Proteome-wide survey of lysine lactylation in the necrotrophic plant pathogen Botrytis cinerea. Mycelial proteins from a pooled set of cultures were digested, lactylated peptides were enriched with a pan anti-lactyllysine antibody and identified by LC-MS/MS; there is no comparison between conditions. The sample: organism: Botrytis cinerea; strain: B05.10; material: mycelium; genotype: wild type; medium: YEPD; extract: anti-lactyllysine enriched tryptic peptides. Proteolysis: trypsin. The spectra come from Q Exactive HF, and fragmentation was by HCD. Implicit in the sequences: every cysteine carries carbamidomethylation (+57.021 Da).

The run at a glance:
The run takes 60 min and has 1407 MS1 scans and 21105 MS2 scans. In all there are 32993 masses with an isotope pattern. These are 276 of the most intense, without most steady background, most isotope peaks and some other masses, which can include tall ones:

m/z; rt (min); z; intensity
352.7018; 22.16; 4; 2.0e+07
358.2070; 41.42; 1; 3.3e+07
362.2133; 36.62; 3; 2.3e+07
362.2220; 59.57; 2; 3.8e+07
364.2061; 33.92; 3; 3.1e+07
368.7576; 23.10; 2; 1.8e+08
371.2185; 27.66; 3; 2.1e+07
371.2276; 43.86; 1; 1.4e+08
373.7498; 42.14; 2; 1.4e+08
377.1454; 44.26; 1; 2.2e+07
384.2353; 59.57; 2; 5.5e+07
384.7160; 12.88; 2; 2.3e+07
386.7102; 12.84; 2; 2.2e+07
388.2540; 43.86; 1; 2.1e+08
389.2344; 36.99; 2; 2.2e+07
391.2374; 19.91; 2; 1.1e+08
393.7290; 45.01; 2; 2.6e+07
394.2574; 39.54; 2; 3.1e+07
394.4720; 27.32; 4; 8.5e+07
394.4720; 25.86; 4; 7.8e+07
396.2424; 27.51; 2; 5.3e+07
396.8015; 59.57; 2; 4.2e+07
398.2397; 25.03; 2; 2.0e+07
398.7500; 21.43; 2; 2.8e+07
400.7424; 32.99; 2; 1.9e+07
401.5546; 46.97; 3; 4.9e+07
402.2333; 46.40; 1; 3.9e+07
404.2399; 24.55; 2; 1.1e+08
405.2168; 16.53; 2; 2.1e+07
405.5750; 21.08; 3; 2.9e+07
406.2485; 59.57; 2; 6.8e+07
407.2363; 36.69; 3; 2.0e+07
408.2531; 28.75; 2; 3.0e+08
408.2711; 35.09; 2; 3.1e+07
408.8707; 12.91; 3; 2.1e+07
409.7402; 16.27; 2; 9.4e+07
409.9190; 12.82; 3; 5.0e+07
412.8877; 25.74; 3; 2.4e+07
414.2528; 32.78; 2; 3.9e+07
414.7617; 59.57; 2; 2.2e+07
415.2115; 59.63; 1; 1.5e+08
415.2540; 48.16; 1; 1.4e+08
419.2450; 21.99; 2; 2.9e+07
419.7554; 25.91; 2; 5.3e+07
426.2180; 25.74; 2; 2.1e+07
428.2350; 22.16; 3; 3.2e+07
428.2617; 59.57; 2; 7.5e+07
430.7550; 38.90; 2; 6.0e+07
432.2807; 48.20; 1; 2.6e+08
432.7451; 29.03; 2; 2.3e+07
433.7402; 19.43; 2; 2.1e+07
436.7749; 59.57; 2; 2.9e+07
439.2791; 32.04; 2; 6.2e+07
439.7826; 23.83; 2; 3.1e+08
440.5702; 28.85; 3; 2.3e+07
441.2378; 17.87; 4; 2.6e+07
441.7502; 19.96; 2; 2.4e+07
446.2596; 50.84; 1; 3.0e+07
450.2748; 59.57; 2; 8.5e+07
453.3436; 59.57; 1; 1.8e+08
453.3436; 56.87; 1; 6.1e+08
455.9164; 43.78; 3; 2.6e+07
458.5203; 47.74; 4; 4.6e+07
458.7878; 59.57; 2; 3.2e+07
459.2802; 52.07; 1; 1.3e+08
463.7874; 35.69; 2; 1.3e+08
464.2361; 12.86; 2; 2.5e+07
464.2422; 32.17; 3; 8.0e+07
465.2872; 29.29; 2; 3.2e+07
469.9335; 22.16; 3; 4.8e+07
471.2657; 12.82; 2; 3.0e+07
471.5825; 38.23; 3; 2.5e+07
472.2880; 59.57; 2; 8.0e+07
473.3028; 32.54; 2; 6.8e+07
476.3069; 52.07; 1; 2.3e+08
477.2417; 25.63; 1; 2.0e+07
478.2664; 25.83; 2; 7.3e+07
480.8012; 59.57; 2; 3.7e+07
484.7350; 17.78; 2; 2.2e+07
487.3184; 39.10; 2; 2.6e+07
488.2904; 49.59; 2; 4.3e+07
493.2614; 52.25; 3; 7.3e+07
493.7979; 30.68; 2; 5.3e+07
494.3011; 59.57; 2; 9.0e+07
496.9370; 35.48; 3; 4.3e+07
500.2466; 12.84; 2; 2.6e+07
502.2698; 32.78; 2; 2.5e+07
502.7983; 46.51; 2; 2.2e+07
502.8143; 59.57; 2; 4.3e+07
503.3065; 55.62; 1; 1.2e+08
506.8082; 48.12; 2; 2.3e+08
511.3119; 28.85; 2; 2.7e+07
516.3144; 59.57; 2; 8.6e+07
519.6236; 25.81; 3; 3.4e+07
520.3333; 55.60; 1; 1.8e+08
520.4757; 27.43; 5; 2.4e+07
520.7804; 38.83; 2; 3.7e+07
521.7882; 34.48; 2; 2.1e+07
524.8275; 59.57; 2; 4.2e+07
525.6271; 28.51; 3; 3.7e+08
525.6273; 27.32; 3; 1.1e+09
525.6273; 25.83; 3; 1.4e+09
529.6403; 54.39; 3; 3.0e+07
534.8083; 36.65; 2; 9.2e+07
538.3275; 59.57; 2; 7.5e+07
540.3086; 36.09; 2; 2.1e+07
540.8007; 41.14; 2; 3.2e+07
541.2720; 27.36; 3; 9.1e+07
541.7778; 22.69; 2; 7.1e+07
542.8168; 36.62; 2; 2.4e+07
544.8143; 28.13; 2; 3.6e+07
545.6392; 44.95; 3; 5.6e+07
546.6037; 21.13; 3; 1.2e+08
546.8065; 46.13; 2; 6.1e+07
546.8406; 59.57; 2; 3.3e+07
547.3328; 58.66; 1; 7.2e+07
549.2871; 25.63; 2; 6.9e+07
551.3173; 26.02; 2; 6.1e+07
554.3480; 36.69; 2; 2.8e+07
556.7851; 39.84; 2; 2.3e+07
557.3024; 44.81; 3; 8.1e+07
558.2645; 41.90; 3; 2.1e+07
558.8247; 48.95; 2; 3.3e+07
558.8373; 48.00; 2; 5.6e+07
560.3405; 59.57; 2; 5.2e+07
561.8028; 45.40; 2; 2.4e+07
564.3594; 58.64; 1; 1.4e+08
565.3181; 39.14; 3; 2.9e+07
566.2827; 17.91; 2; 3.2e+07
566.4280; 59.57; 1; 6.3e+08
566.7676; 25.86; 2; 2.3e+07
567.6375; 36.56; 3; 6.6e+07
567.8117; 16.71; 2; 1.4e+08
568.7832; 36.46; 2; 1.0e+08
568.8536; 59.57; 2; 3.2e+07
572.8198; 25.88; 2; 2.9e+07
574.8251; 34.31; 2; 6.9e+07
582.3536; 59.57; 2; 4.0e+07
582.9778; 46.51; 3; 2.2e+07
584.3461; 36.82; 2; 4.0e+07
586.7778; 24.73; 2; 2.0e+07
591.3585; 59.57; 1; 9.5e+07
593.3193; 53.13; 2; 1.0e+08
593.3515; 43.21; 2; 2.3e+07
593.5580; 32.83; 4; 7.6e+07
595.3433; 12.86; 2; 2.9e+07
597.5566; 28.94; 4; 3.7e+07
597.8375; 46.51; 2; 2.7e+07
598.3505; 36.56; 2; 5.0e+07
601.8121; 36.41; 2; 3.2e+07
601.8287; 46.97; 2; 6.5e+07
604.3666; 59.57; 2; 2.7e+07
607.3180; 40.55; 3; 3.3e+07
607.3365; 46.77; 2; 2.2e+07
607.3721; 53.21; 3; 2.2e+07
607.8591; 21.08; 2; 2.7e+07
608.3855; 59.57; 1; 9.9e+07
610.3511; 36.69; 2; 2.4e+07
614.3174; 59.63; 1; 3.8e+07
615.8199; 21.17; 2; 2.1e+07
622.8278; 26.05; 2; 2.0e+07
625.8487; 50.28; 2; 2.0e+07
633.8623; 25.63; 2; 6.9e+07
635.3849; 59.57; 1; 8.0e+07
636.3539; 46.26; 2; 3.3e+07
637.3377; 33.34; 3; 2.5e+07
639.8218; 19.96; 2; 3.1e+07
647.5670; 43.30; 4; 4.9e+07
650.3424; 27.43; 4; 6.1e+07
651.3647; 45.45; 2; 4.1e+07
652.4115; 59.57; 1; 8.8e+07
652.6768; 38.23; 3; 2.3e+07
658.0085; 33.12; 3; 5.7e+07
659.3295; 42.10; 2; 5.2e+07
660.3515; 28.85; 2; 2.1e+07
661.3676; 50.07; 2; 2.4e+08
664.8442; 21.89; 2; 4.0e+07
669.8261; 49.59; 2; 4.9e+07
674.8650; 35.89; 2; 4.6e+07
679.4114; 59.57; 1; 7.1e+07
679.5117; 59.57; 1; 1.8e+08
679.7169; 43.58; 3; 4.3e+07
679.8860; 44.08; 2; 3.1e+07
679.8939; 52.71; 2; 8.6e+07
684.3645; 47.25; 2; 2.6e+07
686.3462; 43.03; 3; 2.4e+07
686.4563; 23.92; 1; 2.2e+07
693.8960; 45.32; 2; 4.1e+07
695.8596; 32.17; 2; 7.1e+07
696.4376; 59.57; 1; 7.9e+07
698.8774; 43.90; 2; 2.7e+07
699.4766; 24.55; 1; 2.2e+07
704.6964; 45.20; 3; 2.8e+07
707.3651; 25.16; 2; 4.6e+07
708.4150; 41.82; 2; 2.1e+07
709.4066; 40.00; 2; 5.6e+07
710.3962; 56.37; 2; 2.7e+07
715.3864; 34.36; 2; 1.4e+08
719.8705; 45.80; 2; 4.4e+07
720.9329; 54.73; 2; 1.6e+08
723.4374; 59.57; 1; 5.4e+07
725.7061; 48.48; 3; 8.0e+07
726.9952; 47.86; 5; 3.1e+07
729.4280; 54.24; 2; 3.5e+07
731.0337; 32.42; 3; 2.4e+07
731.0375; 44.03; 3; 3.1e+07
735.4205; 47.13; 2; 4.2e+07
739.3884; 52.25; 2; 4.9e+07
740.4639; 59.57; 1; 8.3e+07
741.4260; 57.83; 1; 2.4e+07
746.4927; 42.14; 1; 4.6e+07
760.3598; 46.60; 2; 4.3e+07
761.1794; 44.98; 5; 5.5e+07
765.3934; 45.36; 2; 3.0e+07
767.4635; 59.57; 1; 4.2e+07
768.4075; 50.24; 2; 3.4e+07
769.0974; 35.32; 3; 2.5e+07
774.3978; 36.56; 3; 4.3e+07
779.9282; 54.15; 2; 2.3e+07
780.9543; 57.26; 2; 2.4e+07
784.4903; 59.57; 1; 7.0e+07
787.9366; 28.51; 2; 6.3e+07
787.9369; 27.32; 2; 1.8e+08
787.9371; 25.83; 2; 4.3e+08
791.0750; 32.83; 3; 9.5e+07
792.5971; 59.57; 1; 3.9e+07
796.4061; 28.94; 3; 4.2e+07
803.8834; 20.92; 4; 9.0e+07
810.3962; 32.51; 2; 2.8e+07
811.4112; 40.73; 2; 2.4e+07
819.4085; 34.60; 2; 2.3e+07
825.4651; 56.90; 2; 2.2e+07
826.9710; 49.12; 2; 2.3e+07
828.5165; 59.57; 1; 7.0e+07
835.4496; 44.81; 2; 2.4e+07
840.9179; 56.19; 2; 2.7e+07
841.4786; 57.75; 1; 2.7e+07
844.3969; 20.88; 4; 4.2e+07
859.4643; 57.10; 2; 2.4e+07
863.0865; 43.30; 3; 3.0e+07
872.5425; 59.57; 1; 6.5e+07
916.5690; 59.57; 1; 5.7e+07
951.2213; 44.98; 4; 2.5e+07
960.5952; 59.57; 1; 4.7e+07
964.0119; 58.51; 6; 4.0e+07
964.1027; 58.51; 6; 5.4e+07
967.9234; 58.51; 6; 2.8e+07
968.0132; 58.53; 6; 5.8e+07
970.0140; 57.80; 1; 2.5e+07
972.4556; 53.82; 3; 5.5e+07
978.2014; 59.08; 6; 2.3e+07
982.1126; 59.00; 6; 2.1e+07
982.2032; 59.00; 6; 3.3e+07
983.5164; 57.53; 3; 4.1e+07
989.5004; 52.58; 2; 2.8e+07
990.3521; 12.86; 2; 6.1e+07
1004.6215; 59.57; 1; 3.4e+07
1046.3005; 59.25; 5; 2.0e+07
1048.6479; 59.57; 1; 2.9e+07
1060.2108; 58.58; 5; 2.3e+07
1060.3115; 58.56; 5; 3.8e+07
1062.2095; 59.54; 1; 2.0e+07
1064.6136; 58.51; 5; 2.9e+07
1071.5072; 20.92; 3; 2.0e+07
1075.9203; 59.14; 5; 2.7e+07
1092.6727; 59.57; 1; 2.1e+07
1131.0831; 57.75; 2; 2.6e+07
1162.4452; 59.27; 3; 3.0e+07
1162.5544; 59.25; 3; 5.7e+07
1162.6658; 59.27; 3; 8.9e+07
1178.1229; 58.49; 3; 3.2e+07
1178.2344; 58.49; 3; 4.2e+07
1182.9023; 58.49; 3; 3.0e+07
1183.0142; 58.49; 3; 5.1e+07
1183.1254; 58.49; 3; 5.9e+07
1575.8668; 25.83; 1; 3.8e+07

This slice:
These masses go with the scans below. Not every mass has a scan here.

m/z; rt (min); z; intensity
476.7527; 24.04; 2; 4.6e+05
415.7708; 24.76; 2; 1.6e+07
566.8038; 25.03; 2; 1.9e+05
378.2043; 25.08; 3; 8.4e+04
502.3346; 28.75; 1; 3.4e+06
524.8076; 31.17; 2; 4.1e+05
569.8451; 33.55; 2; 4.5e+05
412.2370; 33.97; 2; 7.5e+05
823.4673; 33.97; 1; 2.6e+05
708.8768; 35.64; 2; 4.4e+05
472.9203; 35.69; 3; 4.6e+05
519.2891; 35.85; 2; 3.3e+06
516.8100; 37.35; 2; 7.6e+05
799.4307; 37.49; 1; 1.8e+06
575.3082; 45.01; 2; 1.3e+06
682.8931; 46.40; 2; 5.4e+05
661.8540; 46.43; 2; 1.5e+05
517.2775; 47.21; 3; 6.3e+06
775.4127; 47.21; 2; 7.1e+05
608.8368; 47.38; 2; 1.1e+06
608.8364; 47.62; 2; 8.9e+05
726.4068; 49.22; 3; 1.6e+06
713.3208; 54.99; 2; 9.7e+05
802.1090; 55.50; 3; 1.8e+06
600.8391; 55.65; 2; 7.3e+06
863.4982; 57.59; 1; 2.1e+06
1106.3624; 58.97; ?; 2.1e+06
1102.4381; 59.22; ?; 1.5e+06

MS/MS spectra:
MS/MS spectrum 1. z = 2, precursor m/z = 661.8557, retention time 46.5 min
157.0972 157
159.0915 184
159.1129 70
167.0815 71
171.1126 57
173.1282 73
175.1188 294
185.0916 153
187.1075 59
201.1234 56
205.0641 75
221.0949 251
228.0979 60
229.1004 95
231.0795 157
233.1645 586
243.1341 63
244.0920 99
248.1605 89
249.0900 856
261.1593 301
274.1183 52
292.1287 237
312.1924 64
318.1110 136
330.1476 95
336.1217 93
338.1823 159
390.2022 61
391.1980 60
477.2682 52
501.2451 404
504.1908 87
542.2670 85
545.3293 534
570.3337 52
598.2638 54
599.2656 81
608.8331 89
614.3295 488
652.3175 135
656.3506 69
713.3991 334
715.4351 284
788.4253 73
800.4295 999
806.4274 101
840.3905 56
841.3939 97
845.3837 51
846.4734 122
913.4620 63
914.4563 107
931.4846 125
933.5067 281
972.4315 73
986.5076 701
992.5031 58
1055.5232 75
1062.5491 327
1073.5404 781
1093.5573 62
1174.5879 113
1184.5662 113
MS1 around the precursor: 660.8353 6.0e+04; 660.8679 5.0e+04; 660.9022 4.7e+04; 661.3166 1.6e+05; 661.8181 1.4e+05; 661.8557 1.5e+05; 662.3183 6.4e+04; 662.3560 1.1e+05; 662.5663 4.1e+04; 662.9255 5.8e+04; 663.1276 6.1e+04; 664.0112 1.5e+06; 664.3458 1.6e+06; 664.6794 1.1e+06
Peptide call: FLESMGLPK[hydroxyisobutyryl]SK
Confidence: 0.65
Runners-up: FLESMGLPKSK[hydroxyisobutyryl] (0.25)
Explained peaks (best match): a2 = 233.1645, b2 = 261.1593, b3 = 390.2022, y4 = 545.3293, y6 = 715.4351, y7 = 846.4734, y8 = 933.5067, y9 = 1062.5491

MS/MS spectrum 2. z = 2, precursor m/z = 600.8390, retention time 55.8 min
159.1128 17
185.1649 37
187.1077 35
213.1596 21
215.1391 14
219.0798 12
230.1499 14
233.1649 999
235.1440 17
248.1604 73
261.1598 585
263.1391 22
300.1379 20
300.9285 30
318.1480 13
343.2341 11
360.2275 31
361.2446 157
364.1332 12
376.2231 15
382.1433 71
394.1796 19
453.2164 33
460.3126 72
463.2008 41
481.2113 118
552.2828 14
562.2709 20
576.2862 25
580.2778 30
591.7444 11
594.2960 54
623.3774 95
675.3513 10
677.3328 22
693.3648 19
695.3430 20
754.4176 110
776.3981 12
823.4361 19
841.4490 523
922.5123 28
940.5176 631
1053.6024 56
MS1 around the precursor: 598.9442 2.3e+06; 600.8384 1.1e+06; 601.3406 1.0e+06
Peptide call: FLVSMYVLTK
Confidence: 0.99
Explained peaks: int(VS-CO) = 159.1128, int(LV-CO) = 185.1649, int(VS) = 187.1077, int(LV) = 213.1596, int(LT) = 215.1391, int(SM) = 219.0798, y2-H2O = 230.1499, a2 = 233.1649, int(YV-CO) = 235.1440, y2 = 248.1604, b2 = 261.1598, int(YV) = 263.1391, int(VSM-H2O) = 300.1379, int(VSM) = 318.1480, y3-H2O = 343.2341, b3 = 360.2275, y3 = 361.2446, int(SMY-H2O) = 364.1332, int(YVL) = 376.2231, int(SMY) = 382.1433, int(MYV) = 394.1796, y4 = 460.3126, int(VSMY) = 481.2113, y5 = 623.3774, y6 = 754.4176, y7-H2O = 823.4361, y7 = 841.4490, y8-H2O = 922.5123, y8 = 940.5176, y9 = 1053.6024

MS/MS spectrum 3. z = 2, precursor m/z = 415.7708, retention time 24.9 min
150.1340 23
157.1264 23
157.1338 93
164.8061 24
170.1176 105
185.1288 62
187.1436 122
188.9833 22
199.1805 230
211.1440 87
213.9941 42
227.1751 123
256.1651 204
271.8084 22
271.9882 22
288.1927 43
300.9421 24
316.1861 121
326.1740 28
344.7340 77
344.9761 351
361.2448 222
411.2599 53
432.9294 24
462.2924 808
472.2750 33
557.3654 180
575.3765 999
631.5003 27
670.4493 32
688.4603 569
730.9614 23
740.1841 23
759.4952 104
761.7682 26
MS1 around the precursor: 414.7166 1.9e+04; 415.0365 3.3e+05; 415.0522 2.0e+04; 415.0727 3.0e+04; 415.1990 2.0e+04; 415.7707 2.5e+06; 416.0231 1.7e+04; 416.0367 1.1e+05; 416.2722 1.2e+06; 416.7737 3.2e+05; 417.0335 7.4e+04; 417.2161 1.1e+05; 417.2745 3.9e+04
Peptide call: AAILTK[hydroxyisobutyryl]K
Confidence: 0.50
Runners-up: AAILTKK[hydroxyisobutyryl] (0.20); AALLTK[hydroxyisobutyryl]K (0.20)
Explained peaks (best match): int(AI-CO) = 157.1338, int(AI) = 185.1288, int(IL-CO) = 199.1805, int(IL) = 227.1751, b3 = 256.1651, y4++ = 288.1927, int(TK[hydroxyisobutyryl]) = 316.1861, y5++ = 344.7340, y2 = 361.2448, y3 = 462.2924, y4-H2O = 557.3654, y4 = 575.3765, y5-H2O = 670.4493, y5 = 688.4603, y6 = 759.4952

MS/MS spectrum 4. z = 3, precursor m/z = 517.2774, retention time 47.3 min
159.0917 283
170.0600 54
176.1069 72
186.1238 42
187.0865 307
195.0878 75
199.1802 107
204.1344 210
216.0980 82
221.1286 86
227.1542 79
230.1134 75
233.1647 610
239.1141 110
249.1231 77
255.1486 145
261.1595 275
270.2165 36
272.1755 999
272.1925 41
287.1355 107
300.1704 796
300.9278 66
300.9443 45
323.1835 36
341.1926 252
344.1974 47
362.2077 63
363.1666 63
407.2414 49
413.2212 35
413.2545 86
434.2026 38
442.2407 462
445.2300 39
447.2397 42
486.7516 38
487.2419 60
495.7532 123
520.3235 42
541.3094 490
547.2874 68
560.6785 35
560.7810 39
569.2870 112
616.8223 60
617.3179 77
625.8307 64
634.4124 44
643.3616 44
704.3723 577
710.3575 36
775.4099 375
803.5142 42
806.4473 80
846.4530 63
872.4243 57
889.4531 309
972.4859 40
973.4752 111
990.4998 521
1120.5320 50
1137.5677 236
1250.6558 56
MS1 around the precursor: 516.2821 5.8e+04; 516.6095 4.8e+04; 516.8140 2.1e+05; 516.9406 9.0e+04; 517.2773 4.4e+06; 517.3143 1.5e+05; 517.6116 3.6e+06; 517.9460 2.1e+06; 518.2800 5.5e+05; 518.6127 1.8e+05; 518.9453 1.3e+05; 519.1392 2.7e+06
Peptide call: LWLFTNAYVTHGK
Confidence: 0.99
Explained peaks: immonium W = 159.0917, y2-H2O = 186.1238, int(HG) = 195.0878, y2 = 204.1344, int(TN) = 216.0980, int(FT-CO) = 221.1286, int(LF-CO) = 233.1647, int(TH) = 239.1141, int(FT) = 249.1231, int(LF) = 261.1595, a2 = 272.1755, int(TNA) = 287.1355, b2 = 300.1704, y3-H2O = 323.1835, y3 = 341.1926, int(LFT-H2O) = 344.1974, int(LFT) = 362.2077, int(FTN) = 363.1666, b3 = 413.2545, int(FTNA) = 434.2026, y4 = 442.2407, y8++ = 445.2300, int(WLF) = 447.2397, y9-H2O++ = 486.7516, y9-NH3++ = 487.2419, y9++ = 495.7532, y5 = 541.3094, y10++ = 569.2870, y11-H2O++ = 616.8223, y11-NH3++ = 617.3179, y11++ = 625.8307, b5-H2O = 643.3616, y6 = 704.3723, y12-NH3++ = 710.3575, b6 = 775.4099, b7 = 846.4530, y8-NH3 = 872.4243, y8 = 889.4531, y9-H2O = 972.4859, y9-NH3 = 973.4752, y9 = 990.4998, y10-NH3 = 1120.5320, y10 = 1137.5677, y11 = 1250.6558

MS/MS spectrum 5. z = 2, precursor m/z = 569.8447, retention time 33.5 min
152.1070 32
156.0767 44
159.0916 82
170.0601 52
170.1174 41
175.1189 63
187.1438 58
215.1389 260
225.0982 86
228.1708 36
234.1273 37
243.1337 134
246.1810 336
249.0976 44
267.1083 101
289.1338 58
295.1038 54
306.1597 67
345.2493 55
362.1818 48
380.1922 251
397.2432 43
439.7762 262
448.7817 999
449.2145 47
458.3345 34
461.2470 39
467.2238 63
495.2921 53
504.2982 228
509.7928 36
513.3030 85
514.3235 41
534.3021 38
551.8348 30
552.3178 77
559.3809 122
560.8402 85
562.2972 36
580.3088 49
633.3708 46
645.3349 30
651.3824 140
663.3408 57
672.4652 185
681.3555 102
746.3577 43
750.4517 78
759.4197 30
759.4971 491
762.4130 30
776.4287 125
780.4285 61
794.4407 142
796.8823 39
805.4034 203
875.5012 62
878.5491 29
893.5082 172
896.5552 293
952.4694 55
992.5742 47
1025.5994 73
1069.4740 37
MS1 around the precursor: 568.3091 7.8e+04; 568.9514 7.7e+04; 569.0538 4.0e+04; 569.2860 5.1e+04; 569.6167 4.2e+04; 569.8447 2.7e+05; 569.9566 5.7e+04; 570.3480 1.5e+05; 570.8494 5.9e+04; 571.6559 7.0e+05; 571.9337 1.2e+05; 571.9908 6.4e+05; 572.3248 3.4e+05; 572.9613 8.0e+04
Peptide call: IEHSITLVVK
Confidence: 0.99
Explained peaks: a2 = 215.1389, int(HS) = 225.0982, y2-H2O = 228.1708, b2 = 243.1337, y2 = 246.1810, int(EH-H2O) = 249.0976, int(EH) = 267.1083, y3 = 345.2493, b3-H2O = 362.1818, b3 = 380.1922, y8-H2O++ = 439.7762, y8++ = 448.7817, b4-H2O = 449.2145, y4 = 458.3345, b4 = 467.2238, y9-H2O++ = 504.2982, y9++ = 513.3030, a5 = 552.3178, y5 = 559.3809, parent-H2O++ = 560.8402, b5-H2O = 562.2972, b5 = 580.3088, b6-H2O = 663.3408, y6 = 672.4652, b6 = 681.3555, y7 = 759.4971, b7-H2O = 776.4287, b7 = 794.4407, b8-H2O = 875.5012, y8-H2O = 878.5491, b8 = 893.5082, y8 = 896.5552, b9 = 992.5742, y9 = 1025.5994

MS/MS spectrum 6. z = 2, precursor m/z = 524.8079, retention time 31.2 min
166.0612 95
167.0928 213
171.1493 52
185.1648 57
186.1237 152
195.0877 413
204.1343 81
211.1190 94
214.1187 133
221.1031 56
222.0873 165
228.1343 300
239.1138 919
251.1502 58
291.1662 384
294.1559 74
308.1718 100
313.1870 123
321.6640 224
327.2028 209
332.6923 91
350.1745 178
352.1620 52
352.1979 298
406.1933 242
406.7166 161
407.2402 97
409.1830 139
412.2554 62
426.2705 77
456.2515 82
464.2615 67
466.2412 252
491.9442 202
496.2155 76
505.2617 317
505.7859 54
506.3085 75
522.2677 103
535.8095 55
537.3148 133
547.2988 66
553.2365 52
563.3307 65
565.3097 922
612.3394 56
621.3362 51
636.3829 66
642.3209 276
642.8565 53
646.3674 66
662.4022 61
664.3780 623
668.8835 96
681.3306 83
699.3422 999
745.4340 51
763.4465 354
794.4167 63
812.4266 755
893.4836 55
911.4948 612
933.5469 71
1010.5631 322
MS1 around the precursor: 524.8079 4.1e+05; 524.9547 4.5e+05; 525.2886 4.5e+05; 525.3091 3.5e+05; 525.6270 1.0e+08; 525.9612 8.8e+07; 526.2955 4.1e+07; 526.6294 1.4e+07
Peptide call: no reliable match

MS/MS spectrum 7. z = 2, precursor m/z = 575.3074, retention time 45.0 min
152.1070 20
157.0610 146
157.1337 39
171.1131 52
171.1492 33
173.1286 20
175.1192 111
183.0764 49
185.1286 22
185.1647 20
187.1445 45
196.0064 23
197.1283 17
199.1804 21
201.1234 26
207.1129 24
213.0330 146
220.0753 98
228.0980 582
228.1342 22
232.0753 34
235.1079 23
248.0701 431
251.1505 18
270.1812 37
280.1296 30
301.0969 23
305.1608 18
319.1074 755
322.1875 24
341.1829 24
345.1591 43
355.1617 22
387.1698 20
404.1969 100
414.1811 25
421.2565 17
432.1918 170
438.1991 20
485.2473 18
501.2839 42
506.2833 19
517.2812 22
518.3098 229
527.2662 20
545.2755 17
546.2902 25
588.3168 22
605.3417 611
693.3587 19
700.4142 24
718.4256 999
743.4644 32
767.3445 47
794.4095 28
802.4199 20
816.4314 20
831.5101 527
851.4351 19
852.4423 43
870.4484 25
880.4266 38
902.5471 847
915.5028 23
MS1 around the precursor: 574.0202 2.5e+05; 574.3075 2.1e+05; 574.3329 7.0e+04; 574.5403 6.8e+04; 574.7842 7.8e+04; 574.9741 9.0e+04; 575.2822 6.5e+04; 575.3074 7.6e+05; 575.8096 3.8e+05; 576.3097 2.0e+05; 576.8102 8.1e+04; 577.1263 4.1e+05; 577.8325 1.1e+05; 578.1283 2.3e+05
Peptide call: SCAILSPVFR
Confidence: 0.99
Explained peaks: int(AI-CO) = 157.1337, int(LS-CO) = 173.1286, y1 = 175.1192, int(AI) = 185.1286, int(PV) = 197.1283, int(LS) = 201.1234, a2 = 220.0753, int(CA) = 232.0753, b2 = 248.0701, b3-H2O = 301.0969, y2-NH3 = 305.1608, b3 = 319.1074, y2 = 322.1875, int(CAI) = 345.1591, a4 = 404.1969, b4-H2O = 414.1811, y3 = 421.2565, b4 = 432.1918, y4-NH3 = 501.2839, a5 = 517.2812, y4 = 518.3098, b5-H2O = 527.2662, b5 = 545.2755, y5-NH3 = 588.3168, y5 = 605.3417, y6-H2O = 700.4142, y6 = 718.4256, y7 = 831.5101, y8 = 902.5471

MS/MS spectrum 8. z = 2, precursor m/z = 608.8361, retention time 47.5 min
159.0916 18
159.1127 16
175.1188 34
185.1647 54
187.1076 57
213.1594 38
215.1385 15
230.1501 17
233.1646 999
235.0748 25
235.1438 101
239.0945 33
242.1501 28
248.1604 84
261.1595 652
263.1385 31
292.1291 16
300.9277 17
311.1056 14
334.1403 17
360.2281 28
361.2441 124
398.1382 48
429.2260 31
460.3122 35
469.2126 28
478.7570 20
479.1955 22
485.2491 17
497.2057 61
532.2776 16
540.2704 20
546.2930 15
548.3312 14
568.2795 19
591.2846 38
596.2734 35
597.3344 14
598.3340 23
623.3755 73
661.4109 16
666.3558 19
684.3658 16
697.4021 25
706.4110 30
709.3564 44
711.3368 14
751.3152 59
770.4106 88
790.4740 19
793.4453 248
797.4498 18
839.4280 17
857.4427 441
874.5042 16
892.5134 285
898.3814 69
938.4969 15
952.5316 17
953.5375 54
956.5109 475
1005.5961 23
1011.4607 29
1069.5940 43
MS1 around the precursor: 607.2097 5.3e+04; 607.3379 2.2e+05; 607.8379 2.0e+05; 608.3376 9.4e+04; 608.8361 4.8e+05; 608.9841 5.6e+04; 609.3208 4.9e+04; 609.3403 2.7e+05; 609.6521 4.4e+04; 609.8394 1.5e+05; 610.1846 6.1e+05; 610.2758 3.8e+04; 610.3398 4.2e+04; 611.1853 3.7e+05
Against scan 2, this peptide measures about 15.99 Da heavier. The peaks in common include scan 2's b2, b3, y2, y3, y4 and y5. Shifted by that mass: scan 2's y6 to 770.4106, y7 to 857.4427, y8 to 956.5109, y9 to 1069.5940.
Peptide call: FLVSM[Oxidation]YVLTK
Confidence: 0.99
Explained peaks: int(VS-CO) = 159.1127, int(LV-CO) = 185.1647, int(VS) = 187.1076, int(LV) = 213.1594, int(LT) = 215.1385, y2-H2O = 230.1501, a2 = 233.1646, int(SM[Oxidation]) = 235.0748, int(YV-CO) = 235.1438, y2 = 248.1604, b2 = 261.1595, int(YV) = 263.1385, int(M[Oxidation]Y) = 311.1056, int(VSM[Oxidation]) = 334.1403, b3 = 360.2281, y3 = 361.2441, int(SM[Oxidation]Y) = 398.1382, y7++ = 429.2260, y4 = 460.3122, y8++ = 478.7570, int(VSM[Oxidation]Y) = 497.2057, y5 = 623.3755, y6-CH4SO = 706.4110, y6 = 770.4106, y7-CH4SO = 793.4453, y7-H2O = 839.4280, y7 = 857.4427, y8-CH4SO = 892.5134, y8-H2O = 938.4969, y8 = 956.5109, y9-CH4SO = 1005.5961, y9 = 1069.5940

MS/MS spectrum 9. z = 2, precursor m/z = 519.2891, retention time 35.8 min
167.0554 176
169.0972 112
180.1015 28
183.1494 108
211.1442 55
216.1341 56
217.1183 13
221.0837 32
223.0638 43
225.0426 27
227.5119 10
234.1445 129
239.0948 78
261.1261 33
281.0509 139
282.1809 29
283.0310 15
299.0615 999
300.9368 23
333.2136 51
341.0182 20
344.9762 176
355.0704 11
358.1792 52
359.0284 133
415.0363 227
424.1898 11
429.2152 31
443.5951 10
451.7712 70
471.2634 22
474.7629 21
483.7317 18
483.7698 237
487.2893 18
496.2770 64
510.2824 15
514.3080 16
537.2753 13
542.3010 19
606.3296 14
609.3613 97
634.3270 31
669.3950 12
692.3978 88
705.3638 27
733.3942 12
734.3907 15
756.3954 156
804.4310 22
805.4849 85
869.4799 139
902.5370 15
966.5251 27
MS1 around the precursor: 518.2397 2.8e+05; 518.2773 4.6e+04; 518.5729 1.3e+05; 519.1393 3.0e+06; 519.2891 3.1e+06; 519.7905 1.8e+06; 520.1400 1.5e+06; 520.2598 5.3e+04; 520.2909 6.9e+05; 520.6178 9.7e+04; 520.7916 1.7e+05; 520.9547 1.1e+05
Peptide call: APLM[Oxidation]LYVSK
Confidence: 0.90
Runners-up: APLM[Oxidation]IYVSK (0.10)
Explained peaks (best match): b2 = 169.0972, y2-H2O = 216.1341, y2-NH3 = 217.1183, y2 = 234.1445, b3 = 282.1809, y3 = 333.2136, int(PLM[Oxidation]) = 358.1792, int(M[Oxidation]LY) = 424.1898, b4 = 429.2152, y8-CH4SO++ = 451.7712, int(PLM[Oxidation]L) = 471.2634, y8-H2O++ = 474.7629, y8++ = 483.7698, parent-CH4SO++ = 487.2893, y4 = 496.2770, parent-H2O++ = 510.2824, a5 = 514.3080, int(LM[Oxidation]LY) = 537.2753, b5 = 542.3010, y5 = 609.3613, int(PLM[Oxidation]LY) = 634.3270, y6-CH4SO = 692.3978, b6 = 705.3638, int(PLM[Oxidation]LYV) = 733.3942, y6 = 756.3954, b7 = 804.4310, y7-CH4SO = 805.4849, y7 = 869.4799, y8-CH4SO = 902.5370, y8 = 966.5251

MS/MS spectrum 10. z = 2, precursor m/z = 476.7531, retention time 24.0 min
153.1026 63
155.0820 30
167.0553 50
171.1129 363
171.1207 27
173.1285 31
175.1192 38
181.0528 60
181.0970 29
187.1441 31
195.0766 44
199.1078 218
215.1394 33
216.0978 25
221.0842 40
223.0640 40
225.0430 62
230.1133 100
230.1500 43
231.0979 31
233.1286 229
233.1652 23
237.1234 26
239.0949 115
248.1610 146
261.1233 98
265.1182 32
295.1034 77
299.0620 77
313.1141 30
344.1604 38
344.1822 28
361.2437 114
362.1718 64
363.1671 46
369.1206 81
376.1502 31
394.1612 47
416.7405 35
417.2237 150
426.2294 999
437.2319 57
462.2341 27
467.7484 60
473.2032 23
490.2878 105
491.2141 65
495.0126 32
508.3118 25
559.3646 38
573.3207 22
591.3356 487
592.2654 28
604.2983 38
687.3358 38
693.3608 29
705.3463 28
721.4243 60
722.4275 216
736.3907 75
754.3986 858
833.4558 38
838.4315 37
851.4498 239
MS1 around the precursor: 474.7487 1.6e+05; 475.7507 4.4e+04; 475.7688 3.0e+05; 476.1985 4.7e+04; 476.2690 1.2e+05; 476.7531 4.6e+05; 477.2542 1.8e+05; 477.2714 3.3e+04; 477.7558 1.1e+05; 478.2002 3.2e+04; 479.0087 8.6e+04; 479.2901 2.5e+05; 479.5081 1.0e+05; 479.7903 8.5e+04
Peptide call: TPYTELTK
Confidence: 0.99
Explained peaks: a2 = 171.1129, b2-H2O = 181.0970, int(LT-CO) = 187.1441, b2 = 199.1078, int(LT) = 215.1394, y2-H2O = 230.1500, int(TE) = 231.0979, int(PY-CO) = 233.1286, int(YT-CO) = 237.1234, y2 = 248.1610, int(PY) = 261.1233, int(YT) = 265.1182, b3-H2O = 344.1604, int(TEL) = 344.1822, y3 = 361.2437, b3 = 362.1718, int(YTE-H2O) = 376.1502, int(YTE) = 394.1612, y7-H2O++ = 417.2237, y7++ = 426.2294, parent-H2O++ = 467.7484, y4 = 490.2878, int(PYTE) = 491.2141, y5-H2O = 573.3207, y5 = 591.3356, b5 = 592.2654, int(PYTEL) = 604.2983, b6-H2O = 687.3358, b6 = 705.3463, y6-H2O = 736.3907, y6 = 754.3986, y7 = 851.4498

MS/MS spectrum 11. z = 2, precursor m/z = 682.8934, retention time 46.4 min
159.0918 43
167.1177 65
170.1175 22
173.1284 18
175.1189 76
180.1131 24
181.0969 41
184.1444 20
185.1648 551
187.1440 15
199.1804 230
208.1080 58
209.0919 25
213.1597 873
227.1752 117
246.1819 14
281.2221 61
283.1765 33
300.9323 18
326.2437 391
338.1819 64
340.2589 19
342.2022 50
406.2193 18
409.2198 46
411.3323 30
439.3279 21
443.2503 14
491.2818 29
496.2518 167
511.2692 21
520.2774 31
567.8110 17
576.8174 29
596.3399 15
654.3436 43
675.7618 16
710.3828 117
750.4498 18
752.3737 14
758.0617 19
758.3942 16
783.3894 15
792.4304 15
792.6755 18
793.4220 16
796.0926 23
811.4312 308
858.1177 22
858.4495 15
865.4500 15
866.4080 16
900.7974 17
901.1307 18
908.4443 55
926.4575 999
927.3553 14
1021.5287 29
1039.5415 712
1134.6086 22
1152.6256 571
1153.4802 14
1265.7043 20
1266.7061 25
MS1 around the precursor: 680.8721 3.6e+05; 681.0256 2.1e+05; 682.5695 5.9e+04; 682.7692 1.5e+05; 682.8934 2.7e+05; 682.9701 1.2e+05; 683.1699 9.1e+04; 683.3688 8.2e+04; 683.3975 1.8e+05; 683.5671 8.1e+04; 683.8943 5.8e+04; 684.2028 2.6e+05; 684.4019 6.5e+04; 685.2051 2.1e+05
Peptide call: VLLIDTK[hydroxyisobutyryl]SAYR
Confidence: 0.90
Explained peaks: y1 = 175.1189, a2 = 185.1648, int(LL-CO) = 199.1804, b2 = 213.1597, int(LL) = 227.1752, b3 = 326.2437, y2 = 338.1819, int(LLI) = 340.2589, int(LID) = 342.2022, y6++ = 406.2193, y3 = 409.2198, a4 = 411.3323, b4 = 439.3279, int(LIDT) = 443.2503, y4 = 496.2518, y8-H2O++ = 511.2692, y8++ = 520.2774, y9-H2O++ = 567.8110, y9++ = 576.8174, y5 = 710.3828, y6-H2O = 793.4220, y6 = 811.4312, y7-H2O = 908.4443, y7 = 926.4575, y8-H2O = 1021.5287, y8 = 1039.5415, y9-H2O = 1134.6086, y9 = 1152.6256, y10 = 1265.7043, y10 M+1 = 1266.7061

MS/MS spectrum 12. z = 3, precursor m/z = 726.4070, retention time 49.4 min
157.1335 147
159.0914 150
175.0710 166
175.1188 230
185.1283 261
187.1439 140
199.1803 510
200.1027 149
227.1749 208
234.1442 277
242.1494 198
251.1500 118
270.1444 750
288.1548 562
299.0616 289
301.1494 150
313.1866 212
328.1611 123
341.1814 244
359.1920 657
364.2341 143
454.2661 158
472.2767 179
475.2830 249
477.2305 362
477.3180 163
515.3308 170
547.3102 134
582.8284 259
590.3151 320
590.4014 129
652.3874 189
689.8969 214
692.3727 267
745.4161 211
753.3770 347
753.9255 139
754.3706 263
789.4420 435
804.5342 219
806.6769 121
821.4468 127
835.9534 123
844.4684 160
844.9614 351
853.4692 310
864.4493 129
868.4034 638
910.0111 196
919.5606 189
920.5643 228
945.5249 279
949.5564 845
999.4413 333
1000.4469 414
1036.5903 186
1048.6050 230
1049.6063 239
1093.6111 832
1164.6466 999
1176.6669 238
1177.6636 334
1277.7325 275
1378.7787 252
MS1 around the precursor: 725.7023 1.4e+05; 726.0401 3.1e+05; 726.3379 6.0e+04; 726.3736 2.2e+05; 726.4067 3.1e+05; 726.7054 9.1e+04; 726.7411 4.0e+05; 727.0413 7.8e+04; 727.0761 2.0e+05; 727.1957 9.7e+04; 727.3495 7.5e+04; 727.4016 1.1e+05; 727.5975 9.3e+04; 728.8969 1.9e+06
Peptide call: SSIALQAQTIAGSPSLHNLLR
Confidence: 0.99
Explained peaks: int(IA-CO) = 157.1335, b2 = 175.0710, y1 = 175.1188, int(IA) = 185.1283, int(LL-CO) = 199.1803, int(QA) = 200.1027, int(LL) = 227.1749, int(LQ) = 242.1494, int(LH) = 251.1500, b3-H2O = 270.1444, b3 = 288.1548, int(AQT) = 301.1494, int(ALQ) = 313.1866, int(QAQ) = 328.1611, b4-H2O = 341.1814, b4 = 359.1920, b5-H2O = 454.2661, b5 = 472.2767, y8++ = 475.2830, y4 = 515.3308, y10++ = 547.3102, y11++ = 582.8284, y5 = 652.3874, y13++ = 689.8969, y14-NH3++ = 745.4161, y14++ = 753.9255, y15++ = 789.4420, y16-H2O++ = 844.4684, y16-NH3++ = 844.9614, y16++ = 853.4692, y17++ = 910.0111, y8 = 949.5564, y9 = 1036.5903, y10 = 1093.6111, y11 = 1164.6466, y12 = 1277.7325, y13 = 1378.7787

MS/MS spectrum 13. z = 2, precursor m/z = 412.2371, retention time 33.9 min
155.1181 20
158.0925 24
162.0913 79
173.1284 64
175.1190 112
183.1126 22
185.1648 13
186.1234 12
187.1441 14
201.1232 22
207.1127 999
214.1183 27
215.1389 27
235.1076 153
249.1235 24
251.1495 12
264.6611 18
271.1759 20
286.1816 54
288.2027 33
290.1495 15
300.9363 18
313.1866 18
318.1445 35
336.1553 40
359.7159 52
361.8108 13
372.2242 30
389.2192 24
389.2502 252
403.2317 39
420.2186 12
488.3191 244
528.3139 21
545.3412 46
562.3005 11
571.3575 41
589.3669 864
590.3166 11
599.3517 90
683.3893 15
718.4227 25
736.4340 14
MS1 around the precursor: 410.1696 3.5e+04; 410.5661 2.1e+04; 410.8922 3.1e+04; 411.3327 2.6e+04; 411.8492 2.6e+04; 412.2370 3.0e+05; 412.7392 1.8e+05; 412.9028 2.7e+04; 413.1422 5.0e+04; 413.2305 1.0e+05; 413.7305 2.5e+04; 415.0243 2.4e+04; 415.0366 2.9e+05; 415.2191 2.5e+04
Peptide call: SFTVTLR
Confidence: 0.98
Explained peaks: y1-NH3 = 158.0925, int(TV-CO) = 173.1284, y1 = 175.1190, int(TV-H2O) = 183.1126, int(TL-CO) = 187.1441, int(TV) = 201.1232, a2 = 207.1127, int(TL) = 215.1389, b2 = 235.1076, int(FT) = 249.1235, y2-NH3 = 271.1759, y5-H2O++ = 286.1816, y2 = 288.2027, b3-H2O = 318.1445, b3 = 336.1553, y6-H2O++ = 359.7159, y3-NH3 = 372.2242, y3 = 389.2502, parent-H2O++ = 403.2317, y4 = 488.3191, y5-H2O = 571.3575, y5 = 589.3669, y6-H2O = 718.4227, y6 = 736.4340

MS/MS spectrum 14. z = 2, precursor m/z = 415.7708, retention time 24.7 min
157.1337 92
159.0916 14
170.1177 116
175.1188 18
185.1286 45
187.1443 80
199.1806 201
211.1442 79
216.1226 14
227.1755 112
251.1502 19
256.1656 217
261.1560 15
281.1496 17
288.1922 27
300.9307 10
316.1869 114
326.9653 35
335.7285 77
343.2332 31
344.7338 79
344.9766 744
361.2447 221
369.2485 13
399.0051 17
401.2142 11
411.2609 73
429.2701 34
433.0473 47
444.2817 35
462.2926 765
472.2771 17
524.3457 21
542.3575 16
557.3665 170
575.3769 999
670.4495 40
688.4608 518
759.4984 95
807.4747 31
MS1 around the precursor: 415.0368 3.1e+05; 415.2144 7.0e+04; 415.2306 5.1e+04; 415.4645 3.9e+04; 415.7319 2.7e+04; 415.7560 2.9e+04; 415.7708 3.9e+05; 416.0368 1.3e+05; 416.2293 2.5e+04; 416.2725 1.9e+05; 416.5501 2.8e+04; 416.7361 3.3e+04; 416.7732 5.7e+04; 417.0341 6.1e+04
Peptide call: AAILTK[hydroxyisobutyryl]K
Confidence: 0.40
Runners-up: AAILTKK[hydroxyisobutyryl] (0.35); AALLTK[hydroxyisobutyryl]K (0.15)
Explained peaks (best match): int(AI-CO) = 157.1337, int(AI) = 185.1286, int(IL-CO) = 199.1806, int(IL) = 227.1755, b3 = 256.1656, y4++ = 288.1922, int(TK[hydroxyisobutyryl]) = 316.1869, y5-H2O++ = 335.7285, y2-H2O = 343.2332, y5++ = 344.7338, y2 = 361.2447, b4 = 369.2485, int(LTK[hydroxyisobutyryl]-H2O) = 411.2609, int(LTK[hydroxyisobutyryl]) = 429.2701, y3-H2O = 444.2817, y3 = 462.2926, int(ILTK[hydroxyisobutyryl]) = 542.3575, y4-H2O = 557.3665, y4 = 575.3769, y5-H2O = 670.4495, y5 = 688.4608, y6 = 759.4984

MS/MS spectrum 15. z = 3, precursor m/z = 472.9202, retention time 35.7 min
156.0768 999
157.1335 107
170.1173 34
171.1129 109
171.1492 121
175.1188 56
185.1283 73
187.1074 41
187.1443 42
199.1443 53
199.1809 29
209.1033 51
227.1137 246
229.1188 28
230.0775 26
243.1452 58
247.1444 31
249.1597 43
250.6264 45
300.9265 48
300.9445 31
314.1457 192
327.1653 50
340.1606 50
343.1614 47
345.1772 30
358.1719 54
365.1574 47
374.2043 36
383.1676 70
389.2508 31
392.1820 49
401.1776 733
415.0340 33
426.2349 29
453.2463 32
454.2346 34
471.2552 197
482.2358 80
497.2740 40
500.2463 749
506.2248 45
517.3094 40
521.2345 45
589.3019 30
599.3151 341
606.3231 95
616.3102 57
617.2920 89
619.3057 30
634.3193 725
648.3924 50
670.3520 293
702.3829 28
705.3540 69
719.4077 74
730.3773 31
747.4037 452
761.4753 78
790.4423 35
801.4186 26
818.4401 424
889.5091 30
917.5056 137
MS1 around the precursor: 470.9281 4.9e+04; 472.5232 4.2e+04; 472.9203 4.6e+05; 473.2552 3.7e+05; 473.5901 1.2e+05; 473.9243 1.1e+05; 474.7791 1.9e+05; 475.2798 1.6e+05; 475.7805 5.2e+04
Peptide call: KNDIYIAVVSSAH
Confidence: 0.99
Explained peaks: y1 = 156.0768, int(IA-CO) = 157.1335, int(AV) = 171.1129, int(VV-CO) = 171.1492, int(IA) = 185.1283, int(VS) = 187.1074, int(VV) = 199.1443, y2-H2O = 209.1033, y2 = 227.1137, int(DI) = 229.1188, int(ND) = 230.0775, b2 = 243.1452, y5++ = 250.6264, y3 = 314.1457, b3-H2O = 340.1606, int(NDI) = 343.1614, int(VSSA) = 345.1772, b3 = 358.1719, b6++ = 374.2043, y4-H2O = 383.1676, int(DIY) = 392.1820, y4 = 401.1776, b4-H2O = 453.2463, b4 = 471.2552, y5-H2O = 482.2358, y5 = 500.2463, int(NDIY) = 506.2248, y6 = 599.3151, a5 = 606.3231, b5-H2O = 616.3102, b5-NH3 = 617.2920, b5 = 634.3193, y7 = 670.3520, a6 = 719.4077, b6-NH3 = 730.3773, b6 = 747.4037, a7 = 790.4423, b7-NH3 = 801.4186, b7 = 818.4401, a8 = 889.5091, b8 = 917.5056

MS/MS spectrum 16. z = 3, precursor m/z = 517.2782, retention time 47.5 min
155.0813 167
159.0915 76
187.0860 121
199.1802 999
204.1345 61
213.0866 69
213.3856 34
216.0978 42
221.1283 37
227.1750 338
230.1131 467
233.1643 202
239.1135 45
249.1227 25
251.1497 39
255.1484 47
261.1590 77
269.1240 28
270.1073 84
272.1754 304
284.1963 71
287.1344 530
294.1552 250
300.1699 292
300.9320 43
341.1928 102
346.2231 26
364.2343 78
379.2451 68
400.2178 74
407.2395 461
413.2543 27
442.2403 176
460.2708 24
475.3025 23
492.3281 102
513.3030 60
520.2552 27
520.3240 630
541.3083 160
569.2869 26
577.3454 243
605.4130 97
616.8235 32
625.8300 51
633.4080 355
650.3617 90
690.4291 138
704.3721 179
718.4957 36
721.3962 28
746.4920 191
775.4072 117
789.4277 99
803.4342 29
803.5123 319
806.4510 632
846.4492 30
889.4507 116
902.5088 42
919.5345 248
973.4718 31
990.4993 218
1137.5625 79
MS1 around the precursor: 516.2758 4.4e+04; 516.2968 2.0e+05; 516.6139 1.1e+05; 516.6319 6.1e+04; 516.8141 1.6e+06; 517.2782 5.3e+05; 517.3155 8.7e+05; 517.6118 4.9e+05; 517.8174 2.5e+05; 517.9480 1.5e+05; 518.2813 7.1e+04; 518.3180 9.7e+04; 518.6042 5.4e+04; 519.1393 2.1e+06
Same precursor as scan 4 and at about the same time. Recurring here: scan 4's y4, y5, y6, y8, y9, y10, y10++ and y11++.
Peptide call: LWLFTNAYVTHGK
Confidence: 0.99
Explained peaks: immonium W = 159.0915, y2 = 204.1345, int(TNA-H2O) = 269.1240, a2 = 272.1754, int(TNA) = 287.1344, b2 = 300.1699, y3 = 341.1928, b3 = 413.2543, y4 = 442.2403, y5 = 541.3083, y10++ = 569.2869, y11-H2O++ = 616.8235, y11++ = 625.8300, y6 = 704.3721, b6 = 775.4072, b7 = 846.4492, y8 = 889.4507, y9-NH3 = 973.4718, y9 = 990.4993, y10 = 1137.5625

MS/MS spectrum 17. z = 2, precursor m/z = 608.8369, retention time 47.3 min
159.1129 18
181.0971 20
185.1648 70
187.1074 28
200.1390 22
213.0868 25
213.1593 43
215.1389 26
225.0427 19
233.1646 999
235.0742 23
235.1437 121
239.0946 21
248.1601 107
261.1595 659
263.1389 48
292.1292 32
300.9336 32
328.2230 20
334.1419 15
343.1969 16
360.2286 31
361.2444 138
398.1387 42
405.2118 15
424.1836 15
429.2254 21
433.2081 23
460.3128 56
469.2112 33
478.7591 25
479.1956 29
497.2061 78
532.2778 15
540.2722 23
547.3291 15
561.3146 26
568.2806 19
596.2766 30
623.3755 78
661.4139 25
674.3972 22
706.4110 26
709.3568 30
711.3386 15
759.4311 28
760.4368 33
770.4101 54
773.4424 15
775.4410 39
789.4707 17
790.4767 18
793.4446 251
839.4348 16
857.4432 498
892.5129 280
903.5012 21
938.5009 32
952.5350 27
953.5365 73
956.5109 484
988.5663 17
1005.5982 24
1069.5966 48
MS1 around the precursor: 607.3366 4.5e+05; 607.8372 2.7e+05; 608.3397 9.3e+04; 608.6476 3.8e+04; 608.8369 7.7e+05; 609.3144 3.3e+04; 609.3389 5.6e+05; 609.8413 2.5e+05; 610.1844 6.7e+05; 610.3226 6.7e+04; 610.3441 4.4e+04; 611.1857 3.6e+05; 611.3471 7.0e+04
The same precursor as scan 8 and at about the same time. Recurring here: scan 8's y4, y5, y6, y7, y7++, y8, y8++ and y9.
Peptide call: FLVSM[Oxidation]YVLTK
Confidence: 0.99
Explained peaks: int(VS-CO) = 159.1129, int(LV-CO) = 185.1648, int(VS) = 187.1074, int(LV) = 213.1593, int(LT) = 215.1389, a2 = 233.1646, int(SM[Oxidation]) = 235.0742, int(YV-CO) = 235.1437, y2 = 248.1601, b2 = 261.1595, int(YV) = 263.1389, int(VSM[Oxidation]) = 334.1419, b3 = 360.2286, y3 = 361.2444, int(SM[Oxidation]Y) = 398.1387, y7++ = 429.2254, y4 = 460.3128, y8++ = 478.7591, int(VSM[Oxidation]Y) = 497.2061, y5 = 623.3755, y6-CH4SO = 706.4110, y6 = 770.4101, y7-CH4SO = 793.4446, y7-H2O = 839.4348, y7 = 857.4432, y8-CH4SO = 892.5129, y8-H2O = 938.5009, y8 = 956.5109, y9-CH4SO = 1005.5982, y9 = 1069.5966

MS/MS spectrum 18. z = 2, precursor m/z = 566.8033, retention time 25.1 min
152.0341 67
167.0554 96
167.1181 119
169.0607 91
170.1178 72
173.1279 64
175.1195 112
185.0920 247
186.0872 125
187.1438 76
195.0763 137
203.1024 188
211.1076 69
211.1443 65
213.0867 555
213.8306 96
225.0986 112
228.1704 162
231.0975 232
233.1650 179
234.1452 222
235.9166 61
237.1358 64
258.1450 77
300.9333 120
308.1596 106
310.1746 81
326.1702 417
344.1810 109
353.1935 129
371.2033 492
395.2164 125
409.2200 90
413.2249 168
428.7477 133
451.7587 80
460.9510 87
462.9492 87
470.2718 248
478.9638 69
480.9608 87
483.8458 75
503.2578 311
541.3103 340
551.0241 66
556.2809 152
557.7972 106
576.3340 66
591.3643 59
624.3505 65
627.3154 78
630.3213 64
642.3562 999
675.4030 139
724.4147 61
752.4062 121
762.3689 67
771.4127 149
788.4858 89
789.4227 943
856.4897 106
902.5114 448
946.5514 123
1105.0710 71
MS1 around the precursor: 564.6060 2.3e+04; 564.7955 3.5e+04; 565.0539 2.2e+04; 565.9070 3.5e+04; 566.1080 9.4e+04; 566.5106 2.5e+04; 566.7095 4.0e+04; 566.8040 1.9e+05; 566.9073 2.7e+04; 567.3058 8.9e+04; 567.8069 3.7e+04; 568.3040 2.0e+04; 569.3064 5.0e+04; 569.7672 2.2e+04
Peptide call: ETLFTAVHSK
Confidence: 0.99
Explained peaks: a2 = 203.1024, b2-H2O = 213.0867, int(HS) = 225.0986, b2 = 231.0975, y2 = 234.1452, int(VH) = 237.1358, b3-H2O = 326.1702, b3 = 344.1810, y3-H2O = 353.1935, y3 = 371.2033, y7++ = 395.2164, int(TAVH) = 409.2200, y8++ = 451.7587, y4 = 470.2718, y5 = 541.3103, parent-H2O++ = 557.7972, y6-H2O = 624.3505, y6 = 642.3562, y7-H2O = 771.4127, y7 = 789.4227, y8 = 902.5114

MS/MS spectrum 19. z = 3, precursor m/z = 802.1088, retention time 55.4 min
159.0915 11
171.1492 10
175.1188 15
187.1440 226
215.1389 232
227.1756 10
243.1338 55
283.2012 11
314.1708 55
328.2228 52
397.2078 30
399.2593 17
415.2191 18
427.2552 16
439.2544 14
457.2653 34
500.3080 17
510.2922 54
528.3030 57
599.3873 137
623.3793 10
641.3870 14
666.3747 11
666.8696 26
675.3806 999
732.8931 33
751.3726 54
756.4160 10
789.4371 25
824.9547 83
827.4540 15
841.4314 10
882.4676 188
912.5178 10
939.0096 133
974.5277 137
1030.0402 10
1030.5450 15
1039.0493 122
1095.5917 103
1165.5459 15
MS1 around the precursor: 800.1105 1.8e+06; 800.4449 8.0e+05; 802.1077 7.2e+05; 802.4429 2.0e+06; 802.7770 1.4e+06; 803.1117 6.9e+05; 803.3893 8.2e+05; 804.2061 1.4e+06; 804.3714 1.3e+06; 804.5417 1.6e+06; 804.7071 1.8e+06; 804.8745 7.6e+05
Peptide call: TLLEAIDAIDPPSRPTDK[hydroxyisobutyryl]PLR
Confidence: 0.75
Explained peaks: y1 = 175.1188, a2 = 187.1440, b2 = 215.1389, int(LL) = 227.1756, int(LE) = 243.1338, int(LEA) = 314.1708, b3 = 328.2228, int(AIDP) = 397.2078, int(LLEA) = 427.2552, b4-H2O = 439.2544, b4 = 457.2653, a5 = 500.3080, b5-H2O = 510.2922, b5 = 528.3030, y4 = 599.3873, b6-H2O = 623.3793, b6 = 641.3870, y11-H2O++ = 666.3747, y11-NH3++ = 666.8696, y11++ = 675.3806, y12++ = 732.8931, b7 = 756.4160, y13++ = 789.4371, y14++ = 824.9547, b8 = 827.4540, y15++ = 882.4676, y7 = 912.5178, y16++ = 939.0096, y17++ = 974.5277, y18-H2O++ = 1030.0402, y18-NH3++ = 1030.5450, y18++ = 1039.0493, y19++ = 1095.5917

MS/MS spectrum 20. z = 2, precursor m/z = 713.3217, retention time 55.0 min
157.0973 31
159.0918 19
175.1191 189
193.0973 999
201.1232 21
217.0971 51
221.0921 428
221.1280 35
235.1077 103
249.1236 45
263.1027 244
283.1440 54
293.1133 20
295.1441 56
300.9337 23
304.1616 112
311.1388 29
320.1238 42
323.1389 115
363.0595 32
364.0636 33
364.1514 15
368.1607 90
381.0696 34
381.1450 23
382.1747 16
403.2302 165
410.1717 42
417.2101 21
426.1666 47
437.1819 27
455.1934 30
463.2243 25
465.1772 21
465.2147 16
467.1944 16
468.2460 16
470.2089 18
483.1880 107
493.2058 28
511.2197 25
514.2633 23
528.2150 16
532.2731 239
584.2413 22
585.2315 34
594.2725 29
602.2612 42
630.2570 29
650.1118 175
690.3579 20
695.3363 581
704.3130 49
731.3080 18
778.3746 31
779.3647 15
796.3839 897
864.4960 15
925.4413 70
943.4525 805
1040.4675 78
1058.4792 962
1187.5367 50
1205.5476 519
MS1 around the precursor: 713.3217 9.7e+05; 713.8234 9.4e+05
Peptide call: GYFDFTYEVER
Confidence: 0.99
Explained peaks: y1 = 175.1191, a2 = 193.0973, b2 = 221.0921, int(FT-CO) = 221.1280, int(FD-CO) = 235.1077, int(FT) = 249.1236, int(FD) = 263.1027, int(YF-CO) = 283.1440, int(YE) = 293.1133, y2 = 304.1616, int(YF) = 311.1388, int(DFT) = 364.1514, b3 = 368.1607, y3 = 403.2302, int(FDF) = 410.1717, int(YFD) = 426.1666, a4 = 455.1934, y7-H2O++ = 463.2243, b4-H2O = 465.1772, b4 = 483.1880, int(FDFT) = 511.2197, y4-H2O = 514.2633, y4 = 532.2731, y9-H2O++ = 594.2725, a5 = 602.2612, b5 = 630.2570, y5 = 695.3363, parent-H2O++ = 704.3130, b6 = 731.3080, y6-H2O = 778.3746, y6-NH3 = 779.3647, y6 = 796.3839, y7-H2O = 925.4413, y7 = 943.4525, y8-H2O = 1040.4675, y8 = 1058.4792, y9-H2O = 1187.5367, y9 = 1205.5476

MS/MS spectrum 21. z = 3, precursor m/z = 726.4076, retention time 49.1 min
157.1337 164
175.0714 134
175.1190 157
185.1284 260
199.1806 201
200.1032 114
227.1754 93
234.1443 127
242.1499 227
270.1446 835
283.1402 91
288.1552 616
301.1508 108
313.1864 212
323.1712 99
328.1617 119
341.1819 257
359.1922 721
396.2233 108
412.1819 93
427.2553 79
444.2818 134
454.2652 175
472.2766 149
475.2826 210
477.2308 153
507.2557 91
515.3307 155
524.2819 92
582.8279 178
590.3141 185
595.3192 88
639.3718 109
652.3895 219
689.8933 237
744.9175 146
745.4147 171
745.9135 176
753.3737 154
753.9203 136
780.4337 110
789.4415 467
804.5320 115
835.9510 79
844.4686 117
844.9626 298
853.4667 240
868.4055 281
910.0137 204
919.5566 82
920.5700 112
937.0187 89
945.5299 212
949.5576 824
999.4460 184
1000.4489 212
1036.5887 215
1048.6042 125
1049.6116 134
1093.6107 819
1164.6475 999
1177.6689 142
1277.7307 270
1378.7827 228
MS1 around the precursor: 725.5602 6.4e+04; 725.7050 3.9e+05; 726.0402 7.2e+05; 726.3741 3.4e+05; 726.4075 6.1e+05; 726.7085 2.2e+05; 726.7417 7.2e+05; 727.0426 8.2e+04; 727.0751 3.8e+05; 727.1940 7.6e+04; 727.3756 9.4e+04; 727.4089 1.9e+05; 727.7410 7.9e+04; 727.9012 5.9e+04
Same precursor as scan 12 and at about the same time. Recurring here: that scan's y11++, y12, y13, y13++, y14++, y15++, y16++ and y17++.
Peptide call: SSIALQAQTIAGSPSLHNLLR
Confidence: 0.99
Explained peaks: int(IA-CO) = 157.1337, b2 = 175.0714, y1 = 175.1190, int(IA) = 185.1284, int(LL-CO) = 199.1806, int(QA) = 200.1032, int(LL) = 227.1754, int(LQ) = 242.1499, b3-H2O = 270.1446, int(AQT-H2O) = 283.1402, b3 = 288.1552, int(AQT) = 301.1508, int(ALQ) = 313.1864, int(QAQ) = 328.1617, b4-H2O = 341.1819, b4 = 359.1922, a5 = 444.2818, b5-H2O = 454.2652, b5 = 472.2766, y8++ = 475.2826, y4 = 515.3307, y11++ = 582.8279, y12++ = 639.3718, y5 = 652.3895, y13++ = 689.8933, y14-H2O++ = 744.9175, y14-NH3++ = 745.4147, y14-NH3++ M+1 = 745.9135, y14++ = 753.9203, y15-H2O++ = 780.4337, y15++ = 789.4415, y16-H2O++ = 844.4686, y16-NH3++ = 844.9626, y16++ = 853.4667, y17++ = 910.0137, y18-NH3++ = 937.0187, y18++ = 945.5299, y8 = 949.5576, y9 = 1036.5887, y10 = 1093.6107, y11 = 1164.6475, y12 = 1277.7307, y13 = 1378.7827

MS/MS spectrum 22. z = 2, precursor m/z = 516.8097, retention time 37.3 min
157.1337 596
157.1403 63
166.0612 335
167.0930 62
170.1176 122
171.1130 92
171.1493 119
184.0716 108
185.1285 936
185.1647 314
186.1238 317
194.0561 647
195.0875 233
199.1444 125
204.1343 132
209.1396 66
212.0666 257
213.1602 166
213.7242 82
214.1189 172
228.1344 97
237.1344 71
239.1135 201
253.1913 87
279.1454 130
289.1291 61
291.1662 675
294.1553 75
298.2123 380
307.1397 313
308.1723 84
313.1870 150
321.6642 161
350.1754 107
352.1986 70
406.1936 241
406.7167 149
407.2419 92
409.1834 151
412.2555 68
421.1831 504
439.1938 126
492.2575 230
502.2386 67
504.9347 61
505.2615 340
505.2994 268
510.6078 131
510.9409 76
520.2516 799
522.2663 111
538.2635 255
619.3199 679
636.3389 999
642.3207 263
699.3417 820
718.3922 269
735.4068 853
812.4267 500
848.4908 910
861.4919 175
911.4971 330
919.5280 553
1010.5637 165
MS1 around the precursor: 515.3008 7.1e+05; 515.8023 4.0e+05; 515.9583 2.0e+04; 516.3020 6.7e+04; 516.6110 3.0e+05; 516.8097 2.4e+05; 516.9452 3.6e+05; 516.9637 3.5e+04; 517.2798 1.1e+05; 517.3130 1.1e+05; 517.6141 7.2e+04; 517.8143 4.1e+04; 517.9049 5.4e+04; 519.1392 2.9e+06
Peptide call: LALVMK[hydroxyisobutyryl]SGK
Confidence: 0.90
Explained peaks: a2 = 157.1337, b2 = 185.1285, int(LV-CO) = 185.1647, y2-H2O = 186.1238, y2 = 204.1343, int(LV) = 213.1602, y3 = 291.1662, b3 = 298.2123, y4 = 505.2994, y5 = 636.3389, y6 = 735.4068, y7 = 848.4908, y8 = 919.5280

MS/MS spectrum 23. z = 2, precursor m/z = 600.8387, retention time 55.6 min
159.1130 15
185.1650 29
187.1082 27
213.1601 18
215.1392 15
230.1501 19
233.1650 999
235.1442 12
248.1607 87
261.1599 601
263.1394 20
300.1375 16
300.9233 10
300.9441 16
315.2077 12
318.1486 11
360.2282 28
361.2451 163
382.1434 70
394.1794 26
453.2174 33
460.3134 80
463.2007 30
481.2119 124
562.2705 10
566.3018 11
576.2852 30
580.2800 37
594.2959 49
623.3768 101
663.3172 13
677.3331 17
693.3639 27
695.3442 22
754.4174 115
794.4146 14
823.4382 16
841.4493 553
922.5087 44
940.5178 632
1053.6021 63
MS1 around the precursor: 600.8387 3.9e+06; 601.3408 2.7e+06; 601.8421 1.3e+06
Same precursor as scan 2 and at about the same time. Recurring here: scan 2's y2, y3, y4, y5, y6, y7, y8 and y9.
Peptide call: FLVSMYVLTK
Confidence: 0.99
Explained peaks: int(VS-CO) = 159.1130, int(LV-CO) = 185.1650, int(VS) = 187.1082, int(LV) = 213.1601, int(LT) = 215.1392, y2-H2O = 230.1501, a2 = 233.1650, int(YV-CO) = 235.1442, y2 = 248.1607, b2 = 261.1599, int(YV) = 263.1394, int(VSM-H2O) = 300.1375, int(VSM) = 318.1486, b3 = 360.2282, y3 = 361.2451, int(SMY) = 382.1434, int(MYV) = 394.1794, y4 = 460.3134, int(VSMY) = 481.2119, y5 = 623.3768, y6 = 754.4174, y7-H2O = 823.4382, y7 = 841.4493, y8-H2O = 922.5087, y8 = 940.5178, y9 = 1053.6021

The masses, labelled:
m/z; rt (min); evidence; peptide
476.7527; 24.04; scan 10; TPYTELTK
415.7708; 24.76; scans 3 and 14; AAILTK[hydroxyisobutyryl]K (site uncertain)
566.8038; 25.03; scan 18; ETLFTAVHSK
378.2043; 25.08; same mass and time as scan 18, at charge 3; ETLFTAVHSK
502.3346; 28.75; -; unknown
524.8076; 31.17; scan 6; unknown
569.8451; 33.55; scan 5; IEHSITLVVK
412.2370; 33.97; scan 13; SFTVTLR
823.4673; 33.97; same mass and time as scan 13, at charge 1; SFTVTLR
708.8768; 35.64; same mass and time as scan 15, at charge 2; KNDIYIAVVSSAH
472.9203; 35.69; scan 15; KNDIYIAVVSSAH
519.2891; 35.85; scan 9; APLM[Oxidation]LYVSK
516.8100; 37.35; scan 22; LALVMK[hydroxyisobutyryl]SGK
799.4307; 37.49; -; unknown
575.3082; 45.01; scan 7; SCAILSPVFR
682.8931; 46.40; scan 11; VLLIDTK[hydroxyisobutyryl]SAYR
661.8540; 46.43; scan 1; FLESMGLPK[hydroxyisobutyryl]SK (site uncertain)
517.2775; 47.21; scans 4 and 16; LWLFTNAYVTHGK
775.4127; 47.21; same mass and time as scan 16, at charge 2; LWLFTNAYVTHGK
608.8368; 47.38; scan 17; FLVSM[Oxidation]YVLTK
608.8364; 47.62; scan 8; FLVSM[Oxidation]YVLTK
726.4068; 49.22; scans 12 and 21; SSIALQAQTIAGSPSLHNLLR
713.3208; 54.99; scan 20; GYFDFTYEVER
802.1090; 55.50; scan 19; TLLEAIDAIDPPSRPTDK[hydroxyisobutyryl]PLR (uncertain)
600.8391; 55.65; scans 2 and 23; FLVSMYVLTK
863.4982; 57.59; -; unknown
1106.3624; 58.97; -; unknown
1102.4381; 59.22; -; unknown